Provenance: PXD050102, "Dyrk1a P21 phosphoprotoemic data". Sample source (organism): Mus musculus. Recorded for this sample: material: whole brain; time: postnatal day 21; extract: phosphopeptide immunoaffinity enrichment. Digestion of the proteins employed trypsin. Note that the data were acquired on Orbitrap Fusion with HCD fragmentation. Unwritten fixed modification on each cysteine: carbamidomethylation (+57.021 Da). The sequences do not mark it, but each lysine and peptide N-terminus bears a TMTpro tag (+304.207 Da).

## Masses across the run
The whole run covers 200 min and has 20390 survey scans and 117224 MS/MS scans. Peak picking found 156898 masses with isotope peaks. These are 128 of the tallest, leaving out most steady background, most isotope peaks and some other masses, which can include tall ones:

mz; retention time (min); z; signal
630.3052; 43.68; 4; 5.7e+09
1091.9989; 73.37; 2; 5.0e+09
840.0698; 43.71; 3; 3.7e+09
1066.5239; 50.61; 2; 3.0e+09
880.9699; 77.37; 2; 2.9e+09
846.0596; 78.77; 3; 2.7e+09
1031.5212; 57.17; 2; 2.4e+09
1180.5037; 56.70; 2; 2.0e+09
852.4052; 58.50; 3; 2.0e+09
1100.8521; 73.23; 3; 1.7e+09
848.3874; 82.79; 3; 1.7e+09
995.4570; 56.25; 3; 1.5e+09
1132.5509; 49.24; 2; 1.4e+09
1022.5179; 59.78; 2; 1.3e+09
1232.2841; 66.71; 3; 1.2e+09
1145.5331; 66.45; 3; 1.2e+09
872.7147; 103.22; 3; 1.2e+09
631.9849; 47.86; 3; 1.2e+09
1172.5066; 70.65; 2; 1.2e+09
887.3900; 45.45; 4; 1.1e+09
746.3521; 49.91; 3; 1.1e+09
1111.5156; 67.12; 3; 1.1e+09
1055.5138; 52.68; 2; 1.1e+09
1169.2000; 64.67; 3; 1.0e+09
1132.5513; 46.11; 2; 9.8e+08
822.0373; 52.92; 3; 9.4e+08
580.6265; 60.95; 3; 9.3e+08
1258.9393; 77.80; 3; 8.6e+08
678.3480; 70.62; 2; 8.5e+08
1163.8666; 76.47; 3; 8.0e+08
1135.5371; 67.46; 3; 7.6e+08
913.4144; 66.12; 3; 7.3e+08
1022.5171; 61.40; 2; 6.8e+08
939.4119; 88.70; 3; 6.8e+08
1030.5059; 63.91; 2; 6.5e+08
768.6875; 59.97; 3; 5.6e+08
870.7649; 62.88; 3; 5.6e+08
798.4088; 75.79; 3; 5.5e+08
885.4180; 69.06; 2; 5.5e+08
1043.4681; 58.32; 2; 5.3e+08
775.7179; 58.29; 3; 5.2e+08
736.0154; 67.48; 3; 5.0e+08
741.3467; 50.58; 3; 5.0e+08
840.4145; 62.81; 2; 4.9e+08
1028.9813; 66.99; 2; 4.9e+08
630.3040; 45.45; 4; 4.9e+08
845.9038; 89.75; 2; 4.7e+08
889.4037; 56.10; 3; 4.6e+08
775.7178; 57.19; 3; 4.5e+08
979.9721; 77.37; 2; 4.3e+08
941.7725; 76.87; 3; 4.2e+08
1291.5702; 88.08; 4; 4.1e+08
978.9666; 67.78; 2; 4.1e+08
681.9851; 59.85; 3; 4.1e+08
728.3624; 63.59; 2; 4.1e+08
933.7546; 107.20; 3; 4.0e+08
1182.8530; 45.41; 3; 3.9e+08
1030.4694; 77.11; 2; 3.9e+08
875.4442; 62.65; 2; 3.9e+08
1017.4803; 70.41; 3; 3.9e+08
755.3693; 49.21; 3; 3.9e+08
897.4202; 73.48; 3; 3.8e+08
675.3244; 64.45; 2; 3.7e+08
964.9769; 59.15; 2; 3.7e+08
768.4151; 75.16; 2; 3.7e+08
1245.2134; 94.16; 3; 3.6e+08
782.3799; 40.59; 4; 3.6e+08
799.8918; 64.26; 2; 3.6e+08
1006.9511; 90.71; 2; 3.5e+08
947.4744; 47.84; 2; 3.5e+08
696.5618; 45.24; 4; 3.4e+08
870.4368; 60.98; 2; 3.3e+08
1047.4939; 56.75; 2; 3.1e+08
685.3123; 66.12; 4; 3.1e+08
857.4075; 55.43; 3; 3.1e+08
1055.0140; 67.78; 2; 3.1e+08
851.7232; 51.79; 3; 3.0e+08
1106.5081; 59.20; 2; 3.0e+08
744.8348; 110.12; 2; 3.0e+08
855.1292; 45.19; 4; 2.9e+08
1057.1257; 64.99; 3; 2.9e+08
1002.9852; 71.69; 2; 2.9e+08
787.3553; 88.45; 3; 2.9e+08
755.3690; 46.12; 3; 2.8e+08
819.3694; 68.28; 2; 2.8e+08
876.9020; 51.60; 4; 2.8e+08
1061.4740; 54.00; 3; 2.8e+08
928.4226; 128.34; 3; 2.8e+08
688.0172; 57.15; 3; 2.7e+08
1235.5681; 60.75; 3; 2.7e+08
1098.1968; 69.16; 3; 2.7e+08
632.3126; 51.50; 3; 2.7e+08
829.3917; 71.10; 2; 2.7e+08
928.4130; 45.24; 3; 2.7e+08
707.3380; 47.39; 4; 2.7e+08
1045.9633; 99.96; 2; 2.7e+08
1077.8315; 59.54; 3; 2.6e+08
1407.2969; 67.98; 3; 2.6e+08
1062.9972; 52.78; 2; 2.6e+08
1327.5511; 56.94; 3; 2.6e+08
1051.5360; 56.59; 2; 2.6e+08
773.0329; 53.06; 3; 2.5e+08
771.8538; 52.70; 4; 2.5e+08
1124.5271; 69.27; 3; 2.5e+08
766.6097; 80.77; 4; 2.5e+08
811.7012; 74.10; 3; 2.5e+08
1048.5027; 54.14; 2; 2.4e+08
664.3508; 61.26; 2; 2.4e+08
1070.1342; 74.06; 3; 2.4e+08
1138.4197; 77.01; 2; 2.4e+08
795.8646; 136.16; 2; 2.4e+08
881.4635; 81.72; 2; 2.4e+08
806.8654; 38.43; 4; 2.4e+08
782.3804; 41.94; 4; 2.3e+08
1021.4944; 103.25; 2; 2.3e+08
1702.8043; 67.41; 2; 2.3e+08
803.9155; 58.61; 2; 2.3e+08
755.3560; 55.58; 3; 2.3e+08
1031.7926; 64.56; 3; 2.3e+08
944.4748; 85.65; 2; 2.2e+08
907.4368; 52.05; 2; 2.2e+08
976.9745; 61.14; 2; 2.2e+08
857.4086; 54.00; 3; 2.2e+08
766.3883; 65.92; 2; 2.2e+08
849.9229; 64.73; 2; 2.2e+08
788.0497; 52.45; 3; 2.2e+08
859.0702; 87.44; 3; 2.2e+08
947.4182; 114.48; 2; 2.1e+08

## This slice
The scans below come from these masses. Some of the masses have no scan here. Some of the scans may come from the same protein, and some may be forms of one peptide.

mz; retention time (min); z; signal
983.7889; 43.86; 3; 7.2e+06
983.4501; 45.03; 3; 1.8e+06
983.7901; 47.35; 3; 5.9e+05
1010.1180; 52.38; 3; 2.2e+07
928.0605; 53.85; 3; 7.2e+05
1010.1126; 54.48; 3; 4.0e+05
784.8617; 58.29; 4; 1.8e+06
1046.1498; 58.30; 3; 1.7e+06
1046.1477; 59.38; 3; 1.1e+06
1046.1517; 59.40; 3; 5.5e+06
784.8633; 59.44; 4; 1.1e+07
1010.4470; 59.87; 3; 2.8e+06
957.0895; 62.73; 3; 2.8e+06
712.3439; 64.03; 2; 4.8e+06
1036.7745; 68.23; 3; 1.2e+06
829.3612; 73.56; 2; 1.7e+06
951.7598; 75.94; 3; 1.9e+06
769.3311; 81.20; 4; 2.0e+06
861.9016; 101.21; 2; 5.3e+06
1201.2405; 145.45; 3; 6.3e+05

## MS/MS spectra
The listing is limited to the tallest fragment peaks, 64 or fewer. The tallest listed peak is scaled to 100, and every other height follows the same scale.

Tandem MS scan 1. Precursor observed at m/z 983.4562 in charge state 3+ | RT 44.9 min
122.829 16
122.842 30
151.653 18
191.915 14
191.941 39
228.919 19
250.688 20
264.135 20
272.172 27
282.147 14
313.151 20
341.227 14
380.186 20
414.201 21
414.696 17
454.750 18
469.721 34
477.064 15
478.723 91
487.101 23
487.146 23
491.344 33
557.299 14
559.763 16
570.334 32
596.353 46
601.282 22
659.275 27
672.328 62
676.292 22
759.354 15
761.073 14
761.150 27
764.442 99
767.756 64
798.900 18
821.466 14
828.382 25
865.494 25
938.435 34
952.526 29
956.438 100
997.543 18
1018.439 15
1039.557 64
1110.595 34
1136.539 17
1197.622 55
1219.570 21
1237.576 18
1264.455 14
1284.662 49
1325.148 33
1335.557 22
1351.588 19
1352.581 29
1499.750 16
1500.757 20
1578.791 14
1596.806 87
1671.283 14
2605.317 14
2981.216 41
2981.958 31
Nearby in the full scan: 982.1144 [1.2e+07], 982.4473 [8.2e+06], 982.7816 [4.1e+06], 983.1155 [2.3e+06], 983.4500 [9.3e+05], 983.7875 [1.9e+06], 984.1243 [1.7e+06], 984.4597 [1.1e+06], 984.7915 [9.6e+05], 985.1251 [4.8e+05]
Possible sequences: {"NHDSS(+79.97)QPTTPSQSSASSTPAPNLPR": "possible", "NHDS(+79.97)SQPTTPSQSSASSTPAPNLPR": "unlikely", "NHDSSQPTT(+79.97)PSQSSASSTPAPNLPR": "unlikely", "NHDSSQPT(+79.97)TPSQSSASSTPAPNLPR": "unlikely"}
Source protein: Multivesicular body subunit 12B (Mvb12b, Q6KAU4)
Peak annotations (first sequence):
272.172	y(2)
596.353	y(5)
764.442	y(7)
865.494	y(8)
952.526	y(9)
1039.557	y(10)
1110.595	y(11)
1197.622	y(12)
1284.662	y(13)
1499.750	y(15)
1596.806	y(16)
798.900	y(16)²⁺
1352.581	b(9)
1578.791	y(16)-H2O
414.201	b(5)-H3PO4²⁺
1335.557	b(9)-NH3
313.151	PSQ internal
1500.757	y(15) M+1

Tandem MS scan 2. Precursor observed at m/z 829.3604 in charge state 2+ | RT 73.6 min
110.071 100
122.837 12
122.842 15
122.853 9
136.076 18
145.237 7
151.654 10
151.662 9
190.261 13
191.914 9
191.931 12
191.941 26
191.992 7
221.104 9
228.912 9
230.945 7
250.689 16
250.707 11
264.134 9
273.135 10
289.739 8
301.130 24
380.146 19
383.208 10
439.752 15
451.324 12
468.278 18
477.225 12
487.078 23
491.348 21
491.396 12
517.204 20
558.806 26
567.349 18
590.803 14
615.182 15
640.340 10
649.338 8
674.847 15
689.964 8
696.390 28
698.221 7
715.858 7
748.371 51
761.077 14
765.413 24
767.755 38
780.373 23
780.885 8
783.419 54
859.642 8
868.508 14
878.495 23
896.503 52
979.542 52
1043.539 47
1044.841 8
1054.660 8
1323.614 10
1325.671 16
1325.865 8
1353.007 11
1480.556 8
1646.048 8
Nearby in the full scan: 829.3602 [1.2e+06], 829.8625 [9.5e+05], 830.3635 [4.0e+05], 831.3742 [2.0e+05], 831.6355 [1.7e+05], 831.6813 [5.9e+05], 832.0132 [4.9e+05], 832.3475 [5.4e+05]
Possible sequences: {"YVESIM(+15.99)HYS(+79.97)E": "confident"}
Source protein: Abl interactor 2 (Abi2, P62484)
Peak annotations:
615.182	y(4)
468.278	b(1)
567.349	b(2)
696.390	b(3)
783.419	b(4)
896.503	b(5)
1043.539	b(6)
590.803	b(7)²⁺
380.146	y(3)-H3PO4
517.204	y(4)-H3PO4
698.221	y(5)-CH4SO
765.413	b(4)-H2O
878.495	b(5)-H2O
979.542	b(6)-CH4SO
868.508	a(5)
780.373	precursor-H3PO4²⁺
273.135	HY-CO internal
301.130	HY internal
110.071	Imm-H
136.076	Imm-Y

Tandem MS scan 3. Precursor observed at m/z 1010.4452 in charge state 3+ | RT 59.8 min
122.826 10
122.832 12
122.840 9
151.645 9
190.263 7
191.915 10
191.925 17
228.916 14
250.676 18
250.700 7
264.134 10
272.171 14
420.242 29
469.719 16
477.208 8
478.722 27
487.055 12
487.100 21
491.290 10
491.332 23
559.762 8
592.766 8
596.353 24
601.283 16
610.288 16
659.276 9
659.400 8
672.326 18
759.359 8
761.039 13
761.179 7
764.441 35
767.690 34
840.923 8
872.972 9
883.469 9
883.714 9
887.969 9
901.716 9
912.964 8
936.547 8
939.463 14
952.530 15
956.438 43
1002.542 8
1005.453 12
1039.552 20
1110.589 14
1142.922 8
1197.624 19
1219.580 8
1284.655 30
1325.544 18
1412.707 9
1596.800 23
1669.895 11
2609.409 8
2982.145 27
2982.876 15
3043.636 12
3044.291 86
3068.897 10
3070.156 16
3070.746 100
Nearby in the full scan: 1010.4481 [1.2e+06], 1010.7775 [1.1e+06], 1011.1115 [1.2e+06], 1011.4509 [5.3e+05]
Possible sequences: {"N(+0.98)HDS(+79.97)S(+79.97)QPTTPSQSSASSTPAPNLPR": "probable"}
Source protein: Multivesicular body subunit 12B (Mvb12b, Q6KAU4)
Peak annotations:
272.171	y(2)
596.353	y(5)
764.441	y(7)
952.530	y(9)
1039.552	y(10)
1110.589	y(11)
1197.624	y(12)
1284.655	y(13)
1412.707	y(14)
1596.800	y(16)
420.242	b(1)
672.326	b(3)
939.463	y(19)-H2O²⁺

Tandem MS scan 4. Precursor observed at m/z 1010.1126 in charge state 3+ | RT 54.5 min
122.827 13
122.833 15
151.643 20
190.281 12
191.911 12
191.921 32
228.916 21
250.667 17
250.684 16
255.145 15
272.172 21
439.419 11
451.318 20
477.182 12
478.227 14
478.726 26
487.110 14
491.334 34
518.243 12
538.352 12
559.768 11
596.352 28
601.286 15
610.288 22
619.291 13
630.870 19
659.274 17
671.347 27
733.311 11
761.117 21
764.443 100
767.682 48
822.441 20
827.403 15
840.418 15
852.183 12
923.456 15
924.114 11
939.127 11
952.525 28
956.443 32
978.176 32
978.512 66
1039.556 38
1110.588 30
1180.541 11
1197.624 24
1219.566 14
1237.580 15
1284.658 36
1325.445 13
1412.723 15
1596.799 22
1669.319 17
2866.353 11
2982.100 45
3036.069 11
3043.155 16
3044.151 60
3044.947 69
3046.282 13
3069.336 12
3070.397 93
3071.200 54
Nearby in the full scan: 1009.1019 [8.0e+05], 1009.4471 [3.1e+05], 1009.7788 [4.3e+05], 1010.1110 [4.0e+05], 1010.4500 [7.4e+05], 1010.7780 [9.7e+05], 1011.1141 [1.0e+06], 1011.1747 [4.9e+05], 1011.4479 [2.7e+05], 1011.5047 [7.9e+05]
Possible sequences: {"NHDSS(+79.97)QPTT(+79.97)PSQSSASSTPAPNLPR": "unlikely", "NHDS(+79.97)SQPTT(+79.97)PSQSSASSTPAPNLPR": "unlikely", "NHDSSQPT(+79.97)T(+79.97)PSQSSASSTPAPNLPR": "unlikely"}
Source protein: Multivesicular body subunit 12B (Mvb12b, Q6KAU4)
Peak annotations (first sequence):
272.172	y(2)
596.352	y(5)
764.443	y(7)
952.525	y(9)
1039.556	y(10)
1110.588	y(11)
1197.624	y(12)
1284.658	y(13)
1412.723	y(14)
1596.799	y(16)
671.347	b(3)
255.145	y(2)-NH3
840.418	y(17)-H3PO4²⁺
827.403	b(5)-H3PO4
478.227	b(6)-H3PO4²⁺

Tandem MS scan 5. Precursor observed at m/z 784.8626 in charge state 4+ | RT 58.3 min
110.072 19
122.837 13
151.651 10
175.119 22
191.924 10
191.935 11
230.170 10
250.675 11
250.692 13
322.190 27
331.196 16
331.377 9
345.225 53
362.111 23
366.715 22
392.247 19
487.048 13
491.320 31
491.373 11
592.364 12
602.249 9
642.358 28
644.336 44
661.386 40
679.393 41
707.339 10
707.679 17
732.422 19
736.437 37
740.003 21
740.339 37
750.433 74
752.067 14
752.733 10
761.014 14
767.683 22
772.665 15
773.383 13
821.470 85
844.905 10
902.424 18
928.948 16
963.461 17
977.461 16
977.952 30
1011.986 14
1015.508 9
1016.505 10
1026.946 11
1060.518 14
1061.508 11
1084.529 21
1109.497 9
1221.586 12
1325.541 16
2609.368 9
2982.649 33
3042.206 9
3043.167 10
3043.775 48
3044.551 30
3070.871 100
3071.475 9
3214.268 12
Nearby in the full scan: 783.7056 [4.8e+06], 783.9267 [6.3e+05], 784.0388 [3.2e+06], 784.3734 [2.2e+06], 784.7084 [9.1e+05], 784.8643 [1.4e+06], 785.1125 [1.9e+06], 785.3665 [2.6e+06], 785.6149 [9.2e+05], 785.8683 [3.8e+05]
Possible sequences: {"SVTSAAPPS(+79.97)PATTHQHS(+79.97)LEEPSN(+0.98)GIR": "probable"}
Source protein: A-kinase anchor protein 5 (Akap5, D3YVF0)
Peak annotations:
175.119	y(1)
345.225	y(3)
644.336	y(6)
773.383	y(7)
902.424	y(8)
1015.508	y(9)
772.665	y(20)³⁺
392.247	b(1)
491.320	b(2)
592.364	b(3)
679.393	b(4)
750.433	b(5)
821.470	b(6)
1084.529	y(10)-H3PO4
1221.586	y(11)-H3PO4
844.905	y(15)-H3PO4²⁺
928.948	y(17)-H3PO4²⁺
661.386	b(4)-H2O
732.422	b(5)-H2O
1109.497	b(18)-NH3²⁺
362.111	PPS(+79.97) internal
110.072	Imm-H
1016.505	y(9) M+1

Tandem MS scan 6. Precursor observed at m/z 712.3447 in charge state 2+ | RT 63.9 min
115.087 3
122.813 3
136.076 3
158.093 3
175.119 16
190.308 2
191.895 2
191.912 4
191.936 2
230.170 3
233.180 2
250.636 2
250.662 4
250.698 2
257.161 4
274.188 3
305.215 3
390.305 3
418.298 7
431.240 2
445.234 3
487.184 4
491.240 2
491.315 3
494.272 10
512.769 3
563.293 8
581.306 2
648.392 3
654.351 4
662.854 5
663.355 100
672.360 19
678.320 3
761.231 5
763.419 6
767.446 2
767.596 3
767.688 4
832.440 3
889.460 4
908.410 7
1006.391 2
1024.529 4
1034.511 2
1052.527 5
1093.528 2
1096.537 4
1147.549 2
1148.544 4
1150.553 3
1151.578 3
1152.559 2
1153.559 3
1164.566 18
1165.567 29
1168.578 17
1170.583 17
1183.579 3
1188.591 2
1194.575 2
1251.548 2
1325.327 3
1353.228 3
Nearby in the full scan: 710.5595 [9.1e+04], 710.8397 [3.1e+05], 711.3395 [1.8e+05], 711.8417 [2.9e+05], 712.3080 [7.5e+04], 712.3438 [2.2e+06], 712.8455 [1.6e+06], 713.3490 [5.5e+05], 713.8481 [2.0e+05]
Possible sequences: {"LTEDS(+79.97)GYVR": "confident"}
Source protein: A-kinase anchor protein 5 (Akap5, D3YVF0)
Peak annotations:
175.119	y(1)
274.188	y(2)
494.272	y(4)
1006.391	y(8)
418.298	b(1)
648.392	b(3)
763.419	b(4)
158.093	y(1)-NH3
257.161	y(2)-NH3
563.293	y(5)-H3PO4
678.320	y(6)-H3PO4
908.410	y(8)-H3PO4
832.440	b(5)-H3PO4
889.460	b(6)-H3PO4
1052.527	b(7)-H3PO4
390.305	a(1)
663.355	precursor-H3PO4²⁺
136.076	Imm-Y
305.215	tag ion

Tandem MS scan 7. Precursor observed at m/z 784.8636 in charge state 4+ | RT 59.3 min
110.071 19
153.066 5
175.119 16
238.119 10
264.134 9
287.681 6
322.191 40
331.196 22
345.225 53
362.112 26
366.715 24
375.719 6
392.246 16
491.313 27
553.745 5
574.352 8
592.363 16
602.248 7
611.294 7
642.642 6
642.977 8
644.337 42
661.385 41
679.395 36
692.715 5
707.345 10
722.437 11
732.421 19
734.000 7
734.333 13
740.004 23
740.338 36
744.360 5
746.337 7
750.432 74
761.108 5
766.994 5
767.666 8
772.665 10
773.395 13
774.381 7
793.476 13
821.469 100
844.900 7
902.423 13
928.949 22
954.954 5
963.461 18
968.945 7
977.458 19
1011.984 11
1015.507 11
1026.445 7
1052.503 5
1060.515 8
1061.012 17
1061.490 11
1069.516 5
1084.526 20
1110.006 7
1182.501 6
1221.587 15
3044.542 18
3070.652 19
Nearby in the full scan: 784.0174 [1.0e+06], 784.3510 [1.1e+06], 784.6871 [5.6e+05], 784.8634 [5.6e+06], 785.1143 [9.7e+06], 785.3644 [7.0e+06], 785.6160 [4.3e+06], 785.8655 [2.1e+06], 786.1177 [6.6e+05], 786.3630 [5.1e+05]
Same precursor as scan 5. A modification may sit on another residue here, which would move the fragments between the two sites. The peaks in common include scan 5's b(5), b(6), y(1), y(3), y(6), y(8), y(9) and y(20)³⁺.
Possible sequences: {"SVTSAAPPSPATT(+79.97)HQHS(+79.97)LEEPSN(+0.98)GIR": "probable"}
Source protein: A-kinase anchor protein 5 (Akap5, D3YVF0)
Peak annotations:
175.119	y(1)
345.225	y(3)
644.337	y(6)
902.423	y(8)
1015.507	y(9)
1182.501	y(10)
772.665	y(20)³⁺
392.246	b(1)
491.313	b(2)
592.363	b(3)
679.395	b(4)
750.432	b(5)
821.469	b(6)
1084.526	y(10)-H3PO4
1221.587	y(11)-H3PO4
611.294	y(11)-H3PO4²⁺
574.352	b(3)-H2O
661.385	b(4)-H2O
732.421	b(5)-H2O
722.437	a(5)
793.476	a(6)
110.071	Imm-H

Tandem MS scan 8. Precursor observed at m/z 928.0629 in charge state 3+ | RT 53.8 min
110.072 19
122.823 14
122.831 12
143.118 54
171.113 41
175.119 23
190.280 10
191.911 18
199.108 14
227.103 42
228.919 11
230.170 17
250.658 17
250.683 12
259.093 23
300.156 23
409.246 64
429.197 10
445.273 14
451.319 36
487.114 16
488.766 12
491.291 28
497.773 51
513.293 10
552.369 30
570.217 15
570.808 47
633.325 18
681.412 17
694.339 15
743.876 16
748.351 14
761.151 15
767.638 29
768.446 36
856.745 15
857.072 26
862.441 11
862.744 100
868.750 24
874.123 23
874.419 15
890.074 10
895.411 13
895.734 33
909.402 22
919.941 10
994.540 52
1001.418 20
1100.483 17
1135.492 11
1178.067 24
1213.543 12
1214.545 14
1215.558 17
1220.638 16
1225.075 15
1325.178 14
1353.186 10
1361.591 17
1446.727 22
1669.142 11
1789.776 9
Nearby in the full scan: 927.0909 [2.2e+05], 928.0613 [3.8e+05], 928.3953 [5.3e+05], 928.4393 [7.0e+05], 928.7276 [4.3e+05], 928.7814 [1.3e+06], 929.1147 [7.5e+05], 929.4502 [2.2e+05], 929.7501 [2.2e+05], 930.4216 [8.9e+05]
Possible sequences: {"LRQDHADSCVVS(+79.97)S(+79.97)DDEELSR": "probable"}
Source protein: E3 ubiquitin-protein ligase RNF4 (Rnf4, Q9QZS2)
Peak annotations:
175.119	y(1)
633.325	y(5)
748.351	y(6)
409.246	b(4)²⁺
513.293	b(6)²⁺
570.808	b(7)²⁺
694.339	b(9)²⁺
743.876	b(10)²⁺
895.411	precursor-H3PO4³⁺
110.072	Imm-H

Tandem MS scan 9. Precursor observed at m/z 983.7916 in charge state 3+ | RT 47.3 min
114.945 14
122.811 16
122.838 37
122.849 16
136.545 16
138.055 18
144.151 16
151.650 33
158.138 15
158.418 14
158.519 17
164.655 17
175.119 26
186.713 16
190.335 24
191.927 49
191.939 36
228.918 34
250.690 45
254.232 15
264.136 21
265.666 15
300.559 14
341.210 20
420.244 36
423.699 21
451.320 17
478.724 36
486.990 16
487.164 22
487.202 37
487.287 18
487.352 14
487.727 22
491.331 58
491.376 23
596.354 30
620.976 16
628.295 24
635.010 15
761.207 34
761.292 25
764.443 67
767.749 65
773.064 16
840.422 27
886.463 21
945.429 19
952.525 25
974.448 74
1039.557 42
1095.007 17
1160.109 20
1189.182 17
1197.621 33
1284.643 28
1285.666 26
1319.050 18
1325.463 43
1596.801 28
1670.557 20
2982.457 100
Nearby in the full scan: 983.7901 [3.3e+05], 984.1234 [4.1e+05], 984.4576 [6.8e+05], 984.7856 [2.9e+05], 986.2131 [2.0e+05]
Against scan 3, this peptide measures about 79.96 Da lighter. The peaks in common include that scan's b(1), y(5), y(7), y(9), y(10), y(12) and y(16).
Possible sequences: {"N(+0.98)HDS(+79.97)SQPTTPSQSSASSTPAPNLPR": "probable"}
Source protein: Multivesicular body subunit 12B (Mvb12b, Q6KAU4)
Peak annotations:
175.119	y(1)
596.354	y(5)
764.443	y(7)
952.525	y(9)
1039.557	y(10)
1197.621	y(12)
1596.801	y(16)
420.244	b(1)
840.422	y(17)-H2O²⁺
478.724	b(6)-H3PO4²⁺
628.295	b(9)-H3PO4²⁺

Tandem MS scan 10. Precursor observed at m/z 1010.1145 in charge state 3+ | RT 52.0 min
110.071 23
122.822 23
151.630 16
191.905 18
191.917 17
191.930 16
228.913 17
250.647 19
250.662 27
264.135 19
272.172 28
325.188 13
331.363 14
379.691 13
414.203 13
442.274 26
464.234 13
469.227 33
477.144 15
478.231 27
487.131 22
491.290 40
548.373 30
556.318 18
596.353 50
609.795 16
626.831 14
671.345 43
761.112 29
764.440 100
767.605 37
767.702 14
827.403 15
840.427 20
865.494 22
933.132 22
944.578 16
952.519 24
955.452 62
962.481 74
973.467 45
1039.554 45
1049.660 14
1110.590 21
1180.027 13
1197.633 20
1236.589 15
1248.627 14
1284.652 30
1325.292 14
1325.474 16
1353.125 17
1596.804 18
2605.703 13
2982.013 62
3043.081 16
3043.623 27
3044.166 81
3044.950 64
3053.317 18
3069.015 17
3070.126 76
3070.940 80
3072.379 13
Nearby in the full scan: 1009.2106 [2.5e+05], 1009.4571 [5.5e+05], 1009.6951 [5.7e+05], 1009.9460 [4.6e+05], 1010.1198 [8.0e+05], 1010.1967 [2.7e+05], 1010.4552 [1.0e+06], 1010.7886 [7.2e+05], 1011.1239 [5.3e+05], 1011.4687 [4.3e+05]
Compared with scan 3, the neutral mass is about 0.99 Da lighter. Shared peaks include that scan's y(5), y(7), y(9), y(10), y(11), y(12), y(13) and y(16). Moved by the same mass: scan 3's b(3) to 671.345.
Possible sequences: {"NHDSS(+79.97)QPTT(+79.97)PSQSSASSTPAPNLPR": "likely", "NHDSSQPT(+79.97)T(+79.97)PSQSSASSTPAPNLPR": "unlikely", "NHDSS(+79.97)QPT(+79.97)TPSQSSASSTPAPNLPR": "unlikely"}
Source protein: Multivesicular body subunit 12B (Mvb12b, Q6KAU4)
Peak annotations (first sequence):
272.172	y(2)
596.353	y(5)
764.440	y(7)
865.494	y(8)
952.519	y(9)
1039.554	y(10)
1110.590	y(11)
1197.633	y(12)
1284.652	y(13)
1596.804	y(16)
556.318	b(2)
671.345	b(3)
379.691	b(4)²⁺
840.427	y(17)-H3PO4²⁺
827.403	b(5)-H3PO4
414.203	b(5)-H3PO4²⁺
955.452	b(6)-H3PO4
478.231	b(6)-H3PO4²⁺
325.188	PNL internal
110.071	Imm-H

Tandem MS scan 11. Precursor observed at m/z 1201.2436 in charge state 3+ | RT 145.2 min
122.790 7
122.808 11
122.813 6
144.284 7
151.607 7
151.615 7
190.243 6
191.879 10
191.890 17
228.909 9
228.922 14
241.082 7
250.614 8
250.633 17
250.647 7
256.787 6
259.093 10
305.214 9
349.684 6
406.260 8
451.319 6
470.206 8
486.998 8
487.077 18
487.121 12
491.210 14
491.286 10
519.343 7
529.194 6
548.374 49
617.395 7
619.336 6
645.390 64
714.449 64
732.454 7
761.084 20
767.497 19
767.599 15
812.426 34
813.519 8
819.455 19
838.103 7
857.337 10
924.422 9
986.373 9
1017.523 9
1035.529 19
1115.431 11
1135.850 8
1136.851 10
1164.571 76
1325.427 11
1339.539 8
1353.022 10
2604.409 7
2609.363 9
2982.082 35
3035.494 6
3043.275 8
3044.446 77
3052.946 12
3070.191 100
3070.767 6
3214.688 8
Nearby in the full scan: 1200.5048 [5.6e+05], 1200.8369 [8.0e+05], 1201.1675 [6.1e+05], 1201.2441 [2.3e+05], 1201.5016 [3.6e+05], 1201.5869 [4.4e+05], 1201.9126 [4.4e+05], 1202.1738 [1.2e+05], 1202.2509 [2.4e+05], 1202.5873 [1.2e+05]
Possible sequences: {"ADQSISEEPGWEEEEEELEGIVPS(+79.97)PK": "probable"}
Source protein: BSD domain-containing protein 1 (Bsdc1, Q80Y55)
Peak annotations:
451.319	y(1)
548.374	y(2)
812.426	y(4)
619.336	b(3)
819.455	b(5)
1035.529	b(7)
1164.571	b(8)
617.395	y(3)-H3PO4
714.449	y(4)-H3PO4
813.519	y(5)-H3PO4
1017.523	b(7)-H2O
470.206	EPGW internal
305.214	tag ion

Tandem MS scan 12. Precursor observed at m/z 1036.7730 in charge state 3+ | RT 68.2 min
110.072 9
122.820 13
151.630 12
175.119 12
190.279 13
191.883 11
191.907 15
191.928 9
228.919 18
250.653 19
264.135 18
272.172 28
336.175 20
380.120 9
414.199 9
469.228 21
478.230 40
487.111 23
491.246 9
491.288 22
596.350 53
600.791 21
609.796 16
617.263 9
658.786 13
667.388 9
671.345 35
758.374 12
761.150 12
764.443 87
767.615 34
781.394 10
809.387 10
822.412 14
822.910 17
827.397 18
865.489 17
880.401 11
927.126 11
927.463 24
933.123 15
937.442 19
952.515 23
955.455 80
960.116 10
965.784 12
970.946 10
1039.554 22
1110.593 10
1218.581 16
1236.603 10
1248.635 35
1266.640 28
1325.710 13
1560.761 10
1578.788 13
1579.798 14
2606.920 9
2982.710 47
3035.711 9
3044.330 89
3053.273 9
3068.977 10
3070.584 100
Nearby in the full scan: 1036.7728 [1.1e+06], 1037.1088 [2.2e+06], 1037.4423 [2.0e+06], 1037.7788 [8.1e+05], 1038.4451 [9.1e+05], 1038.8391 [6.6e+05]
Possible sequences: {"NHDSS(+79.97)QPTT(+79.97)PSQSS(+79.97)ASSTPAPNLPR": "possible", "NHDSS(+79.97)QPT(+79.97)TPSQSS(+79.97)ASSTPAPNLPR": "unlikely", "NHDSS(+79.97)QPTT(+79.97)PSQS(+79.97)SASSTPAPNLPR": "unlikely", "NHDSS(+79.97)QPT(+79.97)TPSQS(+79.97)SASSTPAPNLPR": "unlikely"}
Source protein: Multivesicular body subunit 12B (Mvb12b, Q6KAU4)
Peak annotations (first sequence):
175.119	y(1)
272.172	y(2)
596.350	y(5)
667.388	y(6)
764.443	y(7)
865.489	y(8)
952.515	y(9)
1039.554	y(10)
1110.593	y(11)
671.345	b(3)
336.175	b(3)²⁺
758.374	b(4)
1266.640	y(13)-H3PO4
1578.788	y(16)-H3PO4
880.401	y(17)-H3PO4²⁺
827.397	b(5)-H3PO4
414.199	b(5)-H3PO4²⁺
955.455	b(6)-H3PO4
478.230	b(6)-H3PO4²⁺
617.263	b(8)-H2O²⁺
380.120	PTT(+79.97) internal
110.072	Imm-H
1579.798	y(16)-H3PO4 M+1

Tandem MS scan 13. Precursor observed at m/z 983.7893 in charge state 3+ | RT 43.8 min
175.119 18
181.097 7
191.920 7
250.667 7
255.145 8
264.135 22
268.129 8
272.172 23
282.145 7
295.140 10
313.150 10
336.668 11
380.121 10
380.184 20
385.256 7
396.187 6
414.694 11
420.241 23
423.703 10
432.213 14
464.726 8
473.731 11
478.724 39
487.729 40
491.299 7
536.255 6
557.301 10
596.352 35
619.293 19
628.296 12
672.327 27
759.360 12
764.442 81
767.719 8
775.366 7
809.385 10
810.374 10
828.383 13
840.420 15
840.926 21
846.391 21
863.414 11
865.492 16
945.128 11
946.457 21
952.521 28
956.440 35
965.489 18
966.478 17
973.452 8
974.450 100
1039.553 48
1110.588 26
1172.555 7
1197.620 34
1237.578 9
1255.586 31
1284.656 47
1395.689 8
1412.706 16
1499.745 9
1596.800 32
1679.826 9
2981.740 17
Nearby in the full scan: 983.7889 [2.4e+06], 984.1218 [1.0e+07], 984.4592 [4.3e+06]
The same precursor as scan 9, but 4 min earlier. A modification may sit on another residue here, which would move the fragments between the two sites. Recurring here: that scan's b(1), y(1), y(5), y(7), y(9), y(10), y(12) and y(16).
Possible sequences: {"N(+0.98)HDSSQPT(+79.97)TPSQSSASSTPAPNLPR": "probable"}
Source protein: Multivesicular body subunit 12B (Mvb12b, Q6KAU4)
Peak annotations:
175.119	y(1)
272.172	y(2)
385.256	y(3)
596.352	y(5)
764.442	y(7)
865.492	y(8)
952.521	y(9)
1039.553	y(10)
1110.588	y(11)
1197.620	y(12)
1284.656	y(13)
1412.706	y(14)
1499.745	y(15)
1596.800	y(16)
420.241	b(1)
557.301	b(2)
672.327	b(3)
336.668	b(3)²⁺
759.360	b(4)
380.184	b(4)²⁺
846.391	b(5)
423.703	b(5)²⁺
974.450	b(6)
487.729	b(6)²⁺
536.255	b(7)²⁺
255.145	y(2)-NH3
1395.689	y(14)-NH3
1679.826	y(17)-H2O
840.420	y(17)-H2O²⁺
828.383	b(5)-H2O
414.694	b(5)-H2O²⁺
956.440	b(6)-H2O
478.724	b(6)-H2O²⁺
1255.586	b(9)-H3PO4
628.296	b(9)-H3PO4²⁺
946.457	a(6)
295.140	SQP-H2O internal
313.150	SQP internal
380.121	PT(+79.97)T internal
840.926	y(17)-H2O²⁺ M+1

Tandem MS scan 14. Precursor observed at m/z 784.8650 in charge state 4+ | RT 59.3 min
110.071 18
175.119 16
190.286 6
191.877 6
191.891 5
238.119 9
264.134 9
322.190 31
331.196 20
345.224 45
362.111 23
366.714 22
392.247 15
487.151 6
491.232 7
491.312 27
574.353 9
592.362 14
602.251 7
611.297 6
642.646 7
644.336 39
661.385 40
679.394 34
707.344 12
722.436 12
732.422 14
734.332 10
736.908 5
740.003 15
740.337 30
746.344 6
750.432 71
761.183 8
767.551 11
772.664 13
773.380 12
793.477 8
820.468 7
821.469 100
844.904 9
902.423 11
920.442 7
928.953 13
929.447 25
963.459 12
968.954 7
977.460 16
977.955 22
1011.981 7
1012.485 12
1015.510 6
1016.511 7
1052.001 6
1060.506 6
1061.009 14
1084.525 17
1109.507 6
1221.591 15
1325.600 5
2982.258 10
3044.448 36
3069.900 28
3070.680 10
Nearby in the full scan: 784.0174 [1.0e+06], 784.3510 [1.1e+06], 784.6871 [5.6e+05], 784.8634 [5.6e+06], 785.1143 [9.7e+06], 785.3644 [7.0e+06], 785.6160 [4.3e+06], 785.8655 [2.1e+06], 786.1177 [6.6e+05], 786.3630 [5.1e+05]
The same precursor as scan 7 and at about the same time. A modification may sit on another residue here, which would move the fragments between the two sites. The peaks in common include scan 7's b(2), b(3), b(4), b(5), b(6), y(1), y(3) and y(20)³⁺.
Possible sequences: {"SVTSAAPPS(+79.97)PATTHQHSLEEPS(+79.97)N(+0.98)GIR": "probable"}
Source protein: A-kinase anchor protein 5 (Akap5, D3YVF0)
Peak annotations:
175.119	y(1)
345.224	y(3)
772.664	y(20)³⁺
392.247	b(1)
491.312	b(2)
592.362	b(3)
679.394	b(4)
750.432	b(5)
821.469	b(6)
1084.525	y(10)-H3PO4
1221.591	y(11)-H3PO4
611.297	y(11)-H3PO4²⁺
844.904	y(15)-H3PO4²⁺
928.953	y(17)-H3PO4²⁺
1109.507	y(20)-H3PO4²⁺
574.353	b(3)-H2O
661.385	b(4)-H2O
732.422	b(5)-H2O
1012.485	b(17)-H2O²⁺
722.436	a(5)
793.477	a(6)
362.111	PPS(+79.97) internal
110.071	Imm-H
929.447	y(17)-H3PO4²⁺ M+1

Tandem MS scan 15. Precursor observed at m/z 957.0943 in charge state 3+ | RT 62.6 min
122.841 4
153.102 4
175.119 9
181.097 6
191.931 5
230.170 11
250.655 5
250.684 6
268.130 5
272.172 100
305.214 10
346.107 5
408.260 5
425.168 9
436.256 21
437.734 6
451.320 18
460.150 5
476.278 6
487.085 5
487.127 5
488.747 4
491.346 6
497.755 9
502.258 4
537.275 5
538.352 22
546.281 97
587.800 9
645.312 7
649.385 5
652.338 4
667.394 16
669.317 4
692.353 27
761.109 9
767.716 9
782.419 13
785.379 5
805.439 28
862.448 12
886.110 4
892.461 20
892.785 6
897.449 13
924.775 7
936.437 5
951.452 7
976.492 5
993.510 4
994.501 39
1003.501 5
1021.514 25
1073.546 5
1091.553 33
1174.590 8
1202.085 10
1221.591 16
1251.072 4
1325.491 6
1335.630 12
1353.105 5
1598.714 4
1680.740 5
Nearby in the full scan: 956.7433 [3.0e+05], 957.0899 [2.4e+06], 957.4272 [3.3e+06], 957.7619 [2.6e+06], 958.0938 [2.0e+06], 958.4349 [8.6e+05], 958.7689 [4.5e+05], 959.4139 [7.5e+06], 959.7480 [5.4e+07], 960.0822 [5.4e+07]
Possible sequences: {"GNSELSEAENM(+15.99)DT(+79.97)PPDDESK": "confident"}
Source protein: Interleukin enhancer-binding factor 3 (Ilf3, Q9Z1X4)
Peak annotations:
451.320	y(1)
538.352	y(2)
667.394	y(3)
782.419	y(4)
897.449	y(5)
994.501	y(6)
497.755	y(6)²⁺
1091.553	y(7)
546.281	y(7)²⁺
476.278	b(2)
692.353	b(4)
805.439	b(5)
892.461	b(6)
1021.514	b(7)
1221.591	b(9)
1335.630	b(10)
649.385	y(3)-H2O
976.492	y(6)-H2O
488.747	y(6)-H2O²⁺
1073.546	y(7)-H2O
537.275	y(7)-H2O²⁺
1174.590	y(8)-H3PO4
587.800	y(8)-H3PO4²⁺
645.312	y(9)-H3PO4²⁺
1003.501	b(7)-H2O
1680.740	b(13)-H3PO4
993.510	a(7)
425.168	PPDD internal
305.214	tag ion

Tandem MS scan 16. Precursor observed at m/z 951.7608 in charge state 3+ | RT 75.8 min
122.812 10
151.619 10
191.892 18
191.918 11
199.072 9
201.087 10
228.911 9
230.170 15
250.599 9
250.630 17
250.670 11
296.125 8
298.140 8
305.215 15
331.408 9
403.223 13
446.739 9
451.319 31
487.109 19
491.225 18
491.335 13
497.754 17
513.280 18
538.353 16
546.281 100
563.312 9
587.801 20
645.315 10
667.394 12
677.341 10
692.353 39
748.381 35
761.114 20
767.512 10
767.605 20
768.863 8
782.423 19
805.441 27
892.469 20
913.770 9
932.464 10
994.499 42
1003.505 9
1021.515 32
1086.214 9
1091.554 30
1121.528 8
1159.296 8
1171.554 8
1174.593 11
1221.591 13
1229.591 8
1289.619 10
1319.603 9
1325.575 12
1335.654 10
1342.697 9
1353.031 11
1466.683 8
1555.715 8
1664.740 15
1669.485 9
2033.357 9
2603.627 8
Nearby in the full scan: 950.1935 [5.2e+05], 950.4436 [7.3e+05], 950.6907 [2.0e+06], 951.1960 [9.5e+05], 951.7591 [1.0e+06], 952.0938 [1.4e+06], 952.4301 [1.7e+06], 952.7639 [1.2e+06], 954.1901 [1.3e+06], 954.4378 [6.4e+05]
Relative to scan 15, this peptide measures about 16.00 Da lighter. Recurring here: scan 15's y(1), y(2), y(3), y(4), y(6), y(6)²⁺, y(7) and y(7)²⁺.
Possible sequences: {"GNSELSEAENMDT(+79.97)PPDDESK": "confident"}
Source protein: Interleukin enhancer-binding factor 3 (Ilf3, Q9Z1X4)
Peak annotations:
451.319	y(1)
538.353	y(2)
667.394	y(3)
782.423	y(4)
994.499	y(6)
497.754	y(6)²⁺
1091.554	y(7)
546.281	y(7)²⁺
563.312	b(3)
692.353	b(4)
805.441	b(5)
892.469	b(6)
1021.515	b(7)
1221.591	b(9)
1466.683	b(11)
1174.593	y(8)-H3PO4
587.801	y(8)-H3PO4²⁺
1289.619	y(9)-H3PO4
645.315	y(9)-H3PO4²⁺
1003.505	b(7)-H2O
1664.740	b(13)-H3PO4
201.087	EA internal
305.215	tag ion

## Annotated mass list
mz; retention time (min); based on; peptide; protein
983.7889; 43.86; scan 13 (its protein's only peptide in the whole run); N(+0.98)HDSSQPT(+79.97)TPSQSSASSTPAPNLPR; Mvb12b (rests on one peptide)
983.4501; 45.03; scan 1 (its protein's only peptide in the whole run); NHDSS(+79.97)QPTTPSQSSASSTPAPNLPR (site uncertain); Mvb12b (rests on one peptide)
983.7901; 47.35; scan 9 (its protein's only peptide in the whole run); N(+0.98)HDS(+79.97)SQPTTPSQSSASSTPAPNLPR; Mvb12b (rests on one peptide)
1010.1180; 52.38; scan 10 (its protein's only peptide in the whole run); NHDSS(+79.97)QPTT(+79.97)PSQSSASSTPAPNLPR (site uncertain); Mvb12b (rests on one peptide)
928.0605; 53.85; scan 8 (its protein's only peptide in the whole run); LRQDHADSCVVS(+79.97)S(+79.97)DDEELSR; Rnf4 (rests on one peptide)
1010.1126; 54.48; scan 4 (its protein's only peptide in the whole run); NHDSS(+79.97)QPTT(+79.97)PSQSSASSTPAPNLPR (site uncertain); Mvb12b (rests on one peptide)
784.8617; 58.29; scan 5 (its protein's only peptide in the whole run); SVTSAAPPS(+79.97)PATTHQHS(+79.97)LEEPSN(+0.98)GIR; Akap5 (rests on one peptide)
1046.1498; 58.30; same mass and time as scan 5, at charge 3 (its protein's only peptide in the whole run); SVTSAAPPS(+79.97)PATTHQHS(+79.97)LEEPSN(+0.98)GIR; Akap5 (rests on one peptide)
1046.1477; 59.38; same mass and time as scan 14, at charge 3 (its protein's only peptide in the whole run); SVTSAAPPS(+79.97)PATTHQHSLEEPS(+79.97)N(+0.98)GIR; Akap5 (rests on one peptide)
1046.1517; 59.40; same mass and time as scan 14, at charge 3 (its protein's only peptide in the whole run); SVTSAAPPS(+79.97)PATTHQHSLEEPS(+79.97)N(+0.98)GIR; Akap5 (rests on one peptide)
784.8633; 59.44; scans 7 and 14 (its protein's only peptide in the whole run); SVTSAAPPSPATT(+79.97)HQHS(+79.97)LEEPSN(+0.98)GIR; Akap5 (rests on one peptide)
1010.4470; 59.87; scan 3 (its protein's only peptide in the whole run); N(+0.98)HDS(+79.97)S(+79.97)QPTTPSQSSASSTPAPNLPR; Mvb12b (rests on one peptide)
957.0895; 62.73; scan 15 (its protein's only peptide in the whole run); GNSELSEAENM(+15.99)DT(+79.97)PPDDESK; Ilf3 (rests on one peptide)
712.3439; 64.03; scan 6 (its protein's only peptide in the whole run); LTEDS(+79.97)GYVR; Akap5 (rests on one peptide)
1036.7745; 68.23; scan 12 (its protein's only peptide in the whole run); NHDSS(+79.97)QPTT(+79.97)PSQSS(+79.97)ASSTPAPNLPR (site uncertain); Mvb12b (rests on one peptide)
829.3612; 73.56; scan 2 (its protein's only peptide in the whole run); YVESIM(+15.99)HYS(+79.97)E; Abi2 (rests on one peptide)
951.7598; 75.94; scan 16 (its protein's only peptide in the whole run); GNSELSEAENMDT(+79.97)PPDDESK; Ilf3 (rests on one peptide)
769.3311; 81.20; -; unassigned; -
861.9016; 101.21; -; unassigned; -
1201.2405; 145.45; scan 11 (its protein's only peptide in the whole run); ADQSISEEPGWEEEEEELEGIVPS(+79.97)PK; Bsdc1 (rests on one peptide)

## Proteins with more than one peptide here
- Scans 5, 6, 7 and 14: 2 peptides of A-kinase anchor protein 5 (Akap5, D3YVF0). These scans cover residues 138-146 and 254-279 of its 745 residues.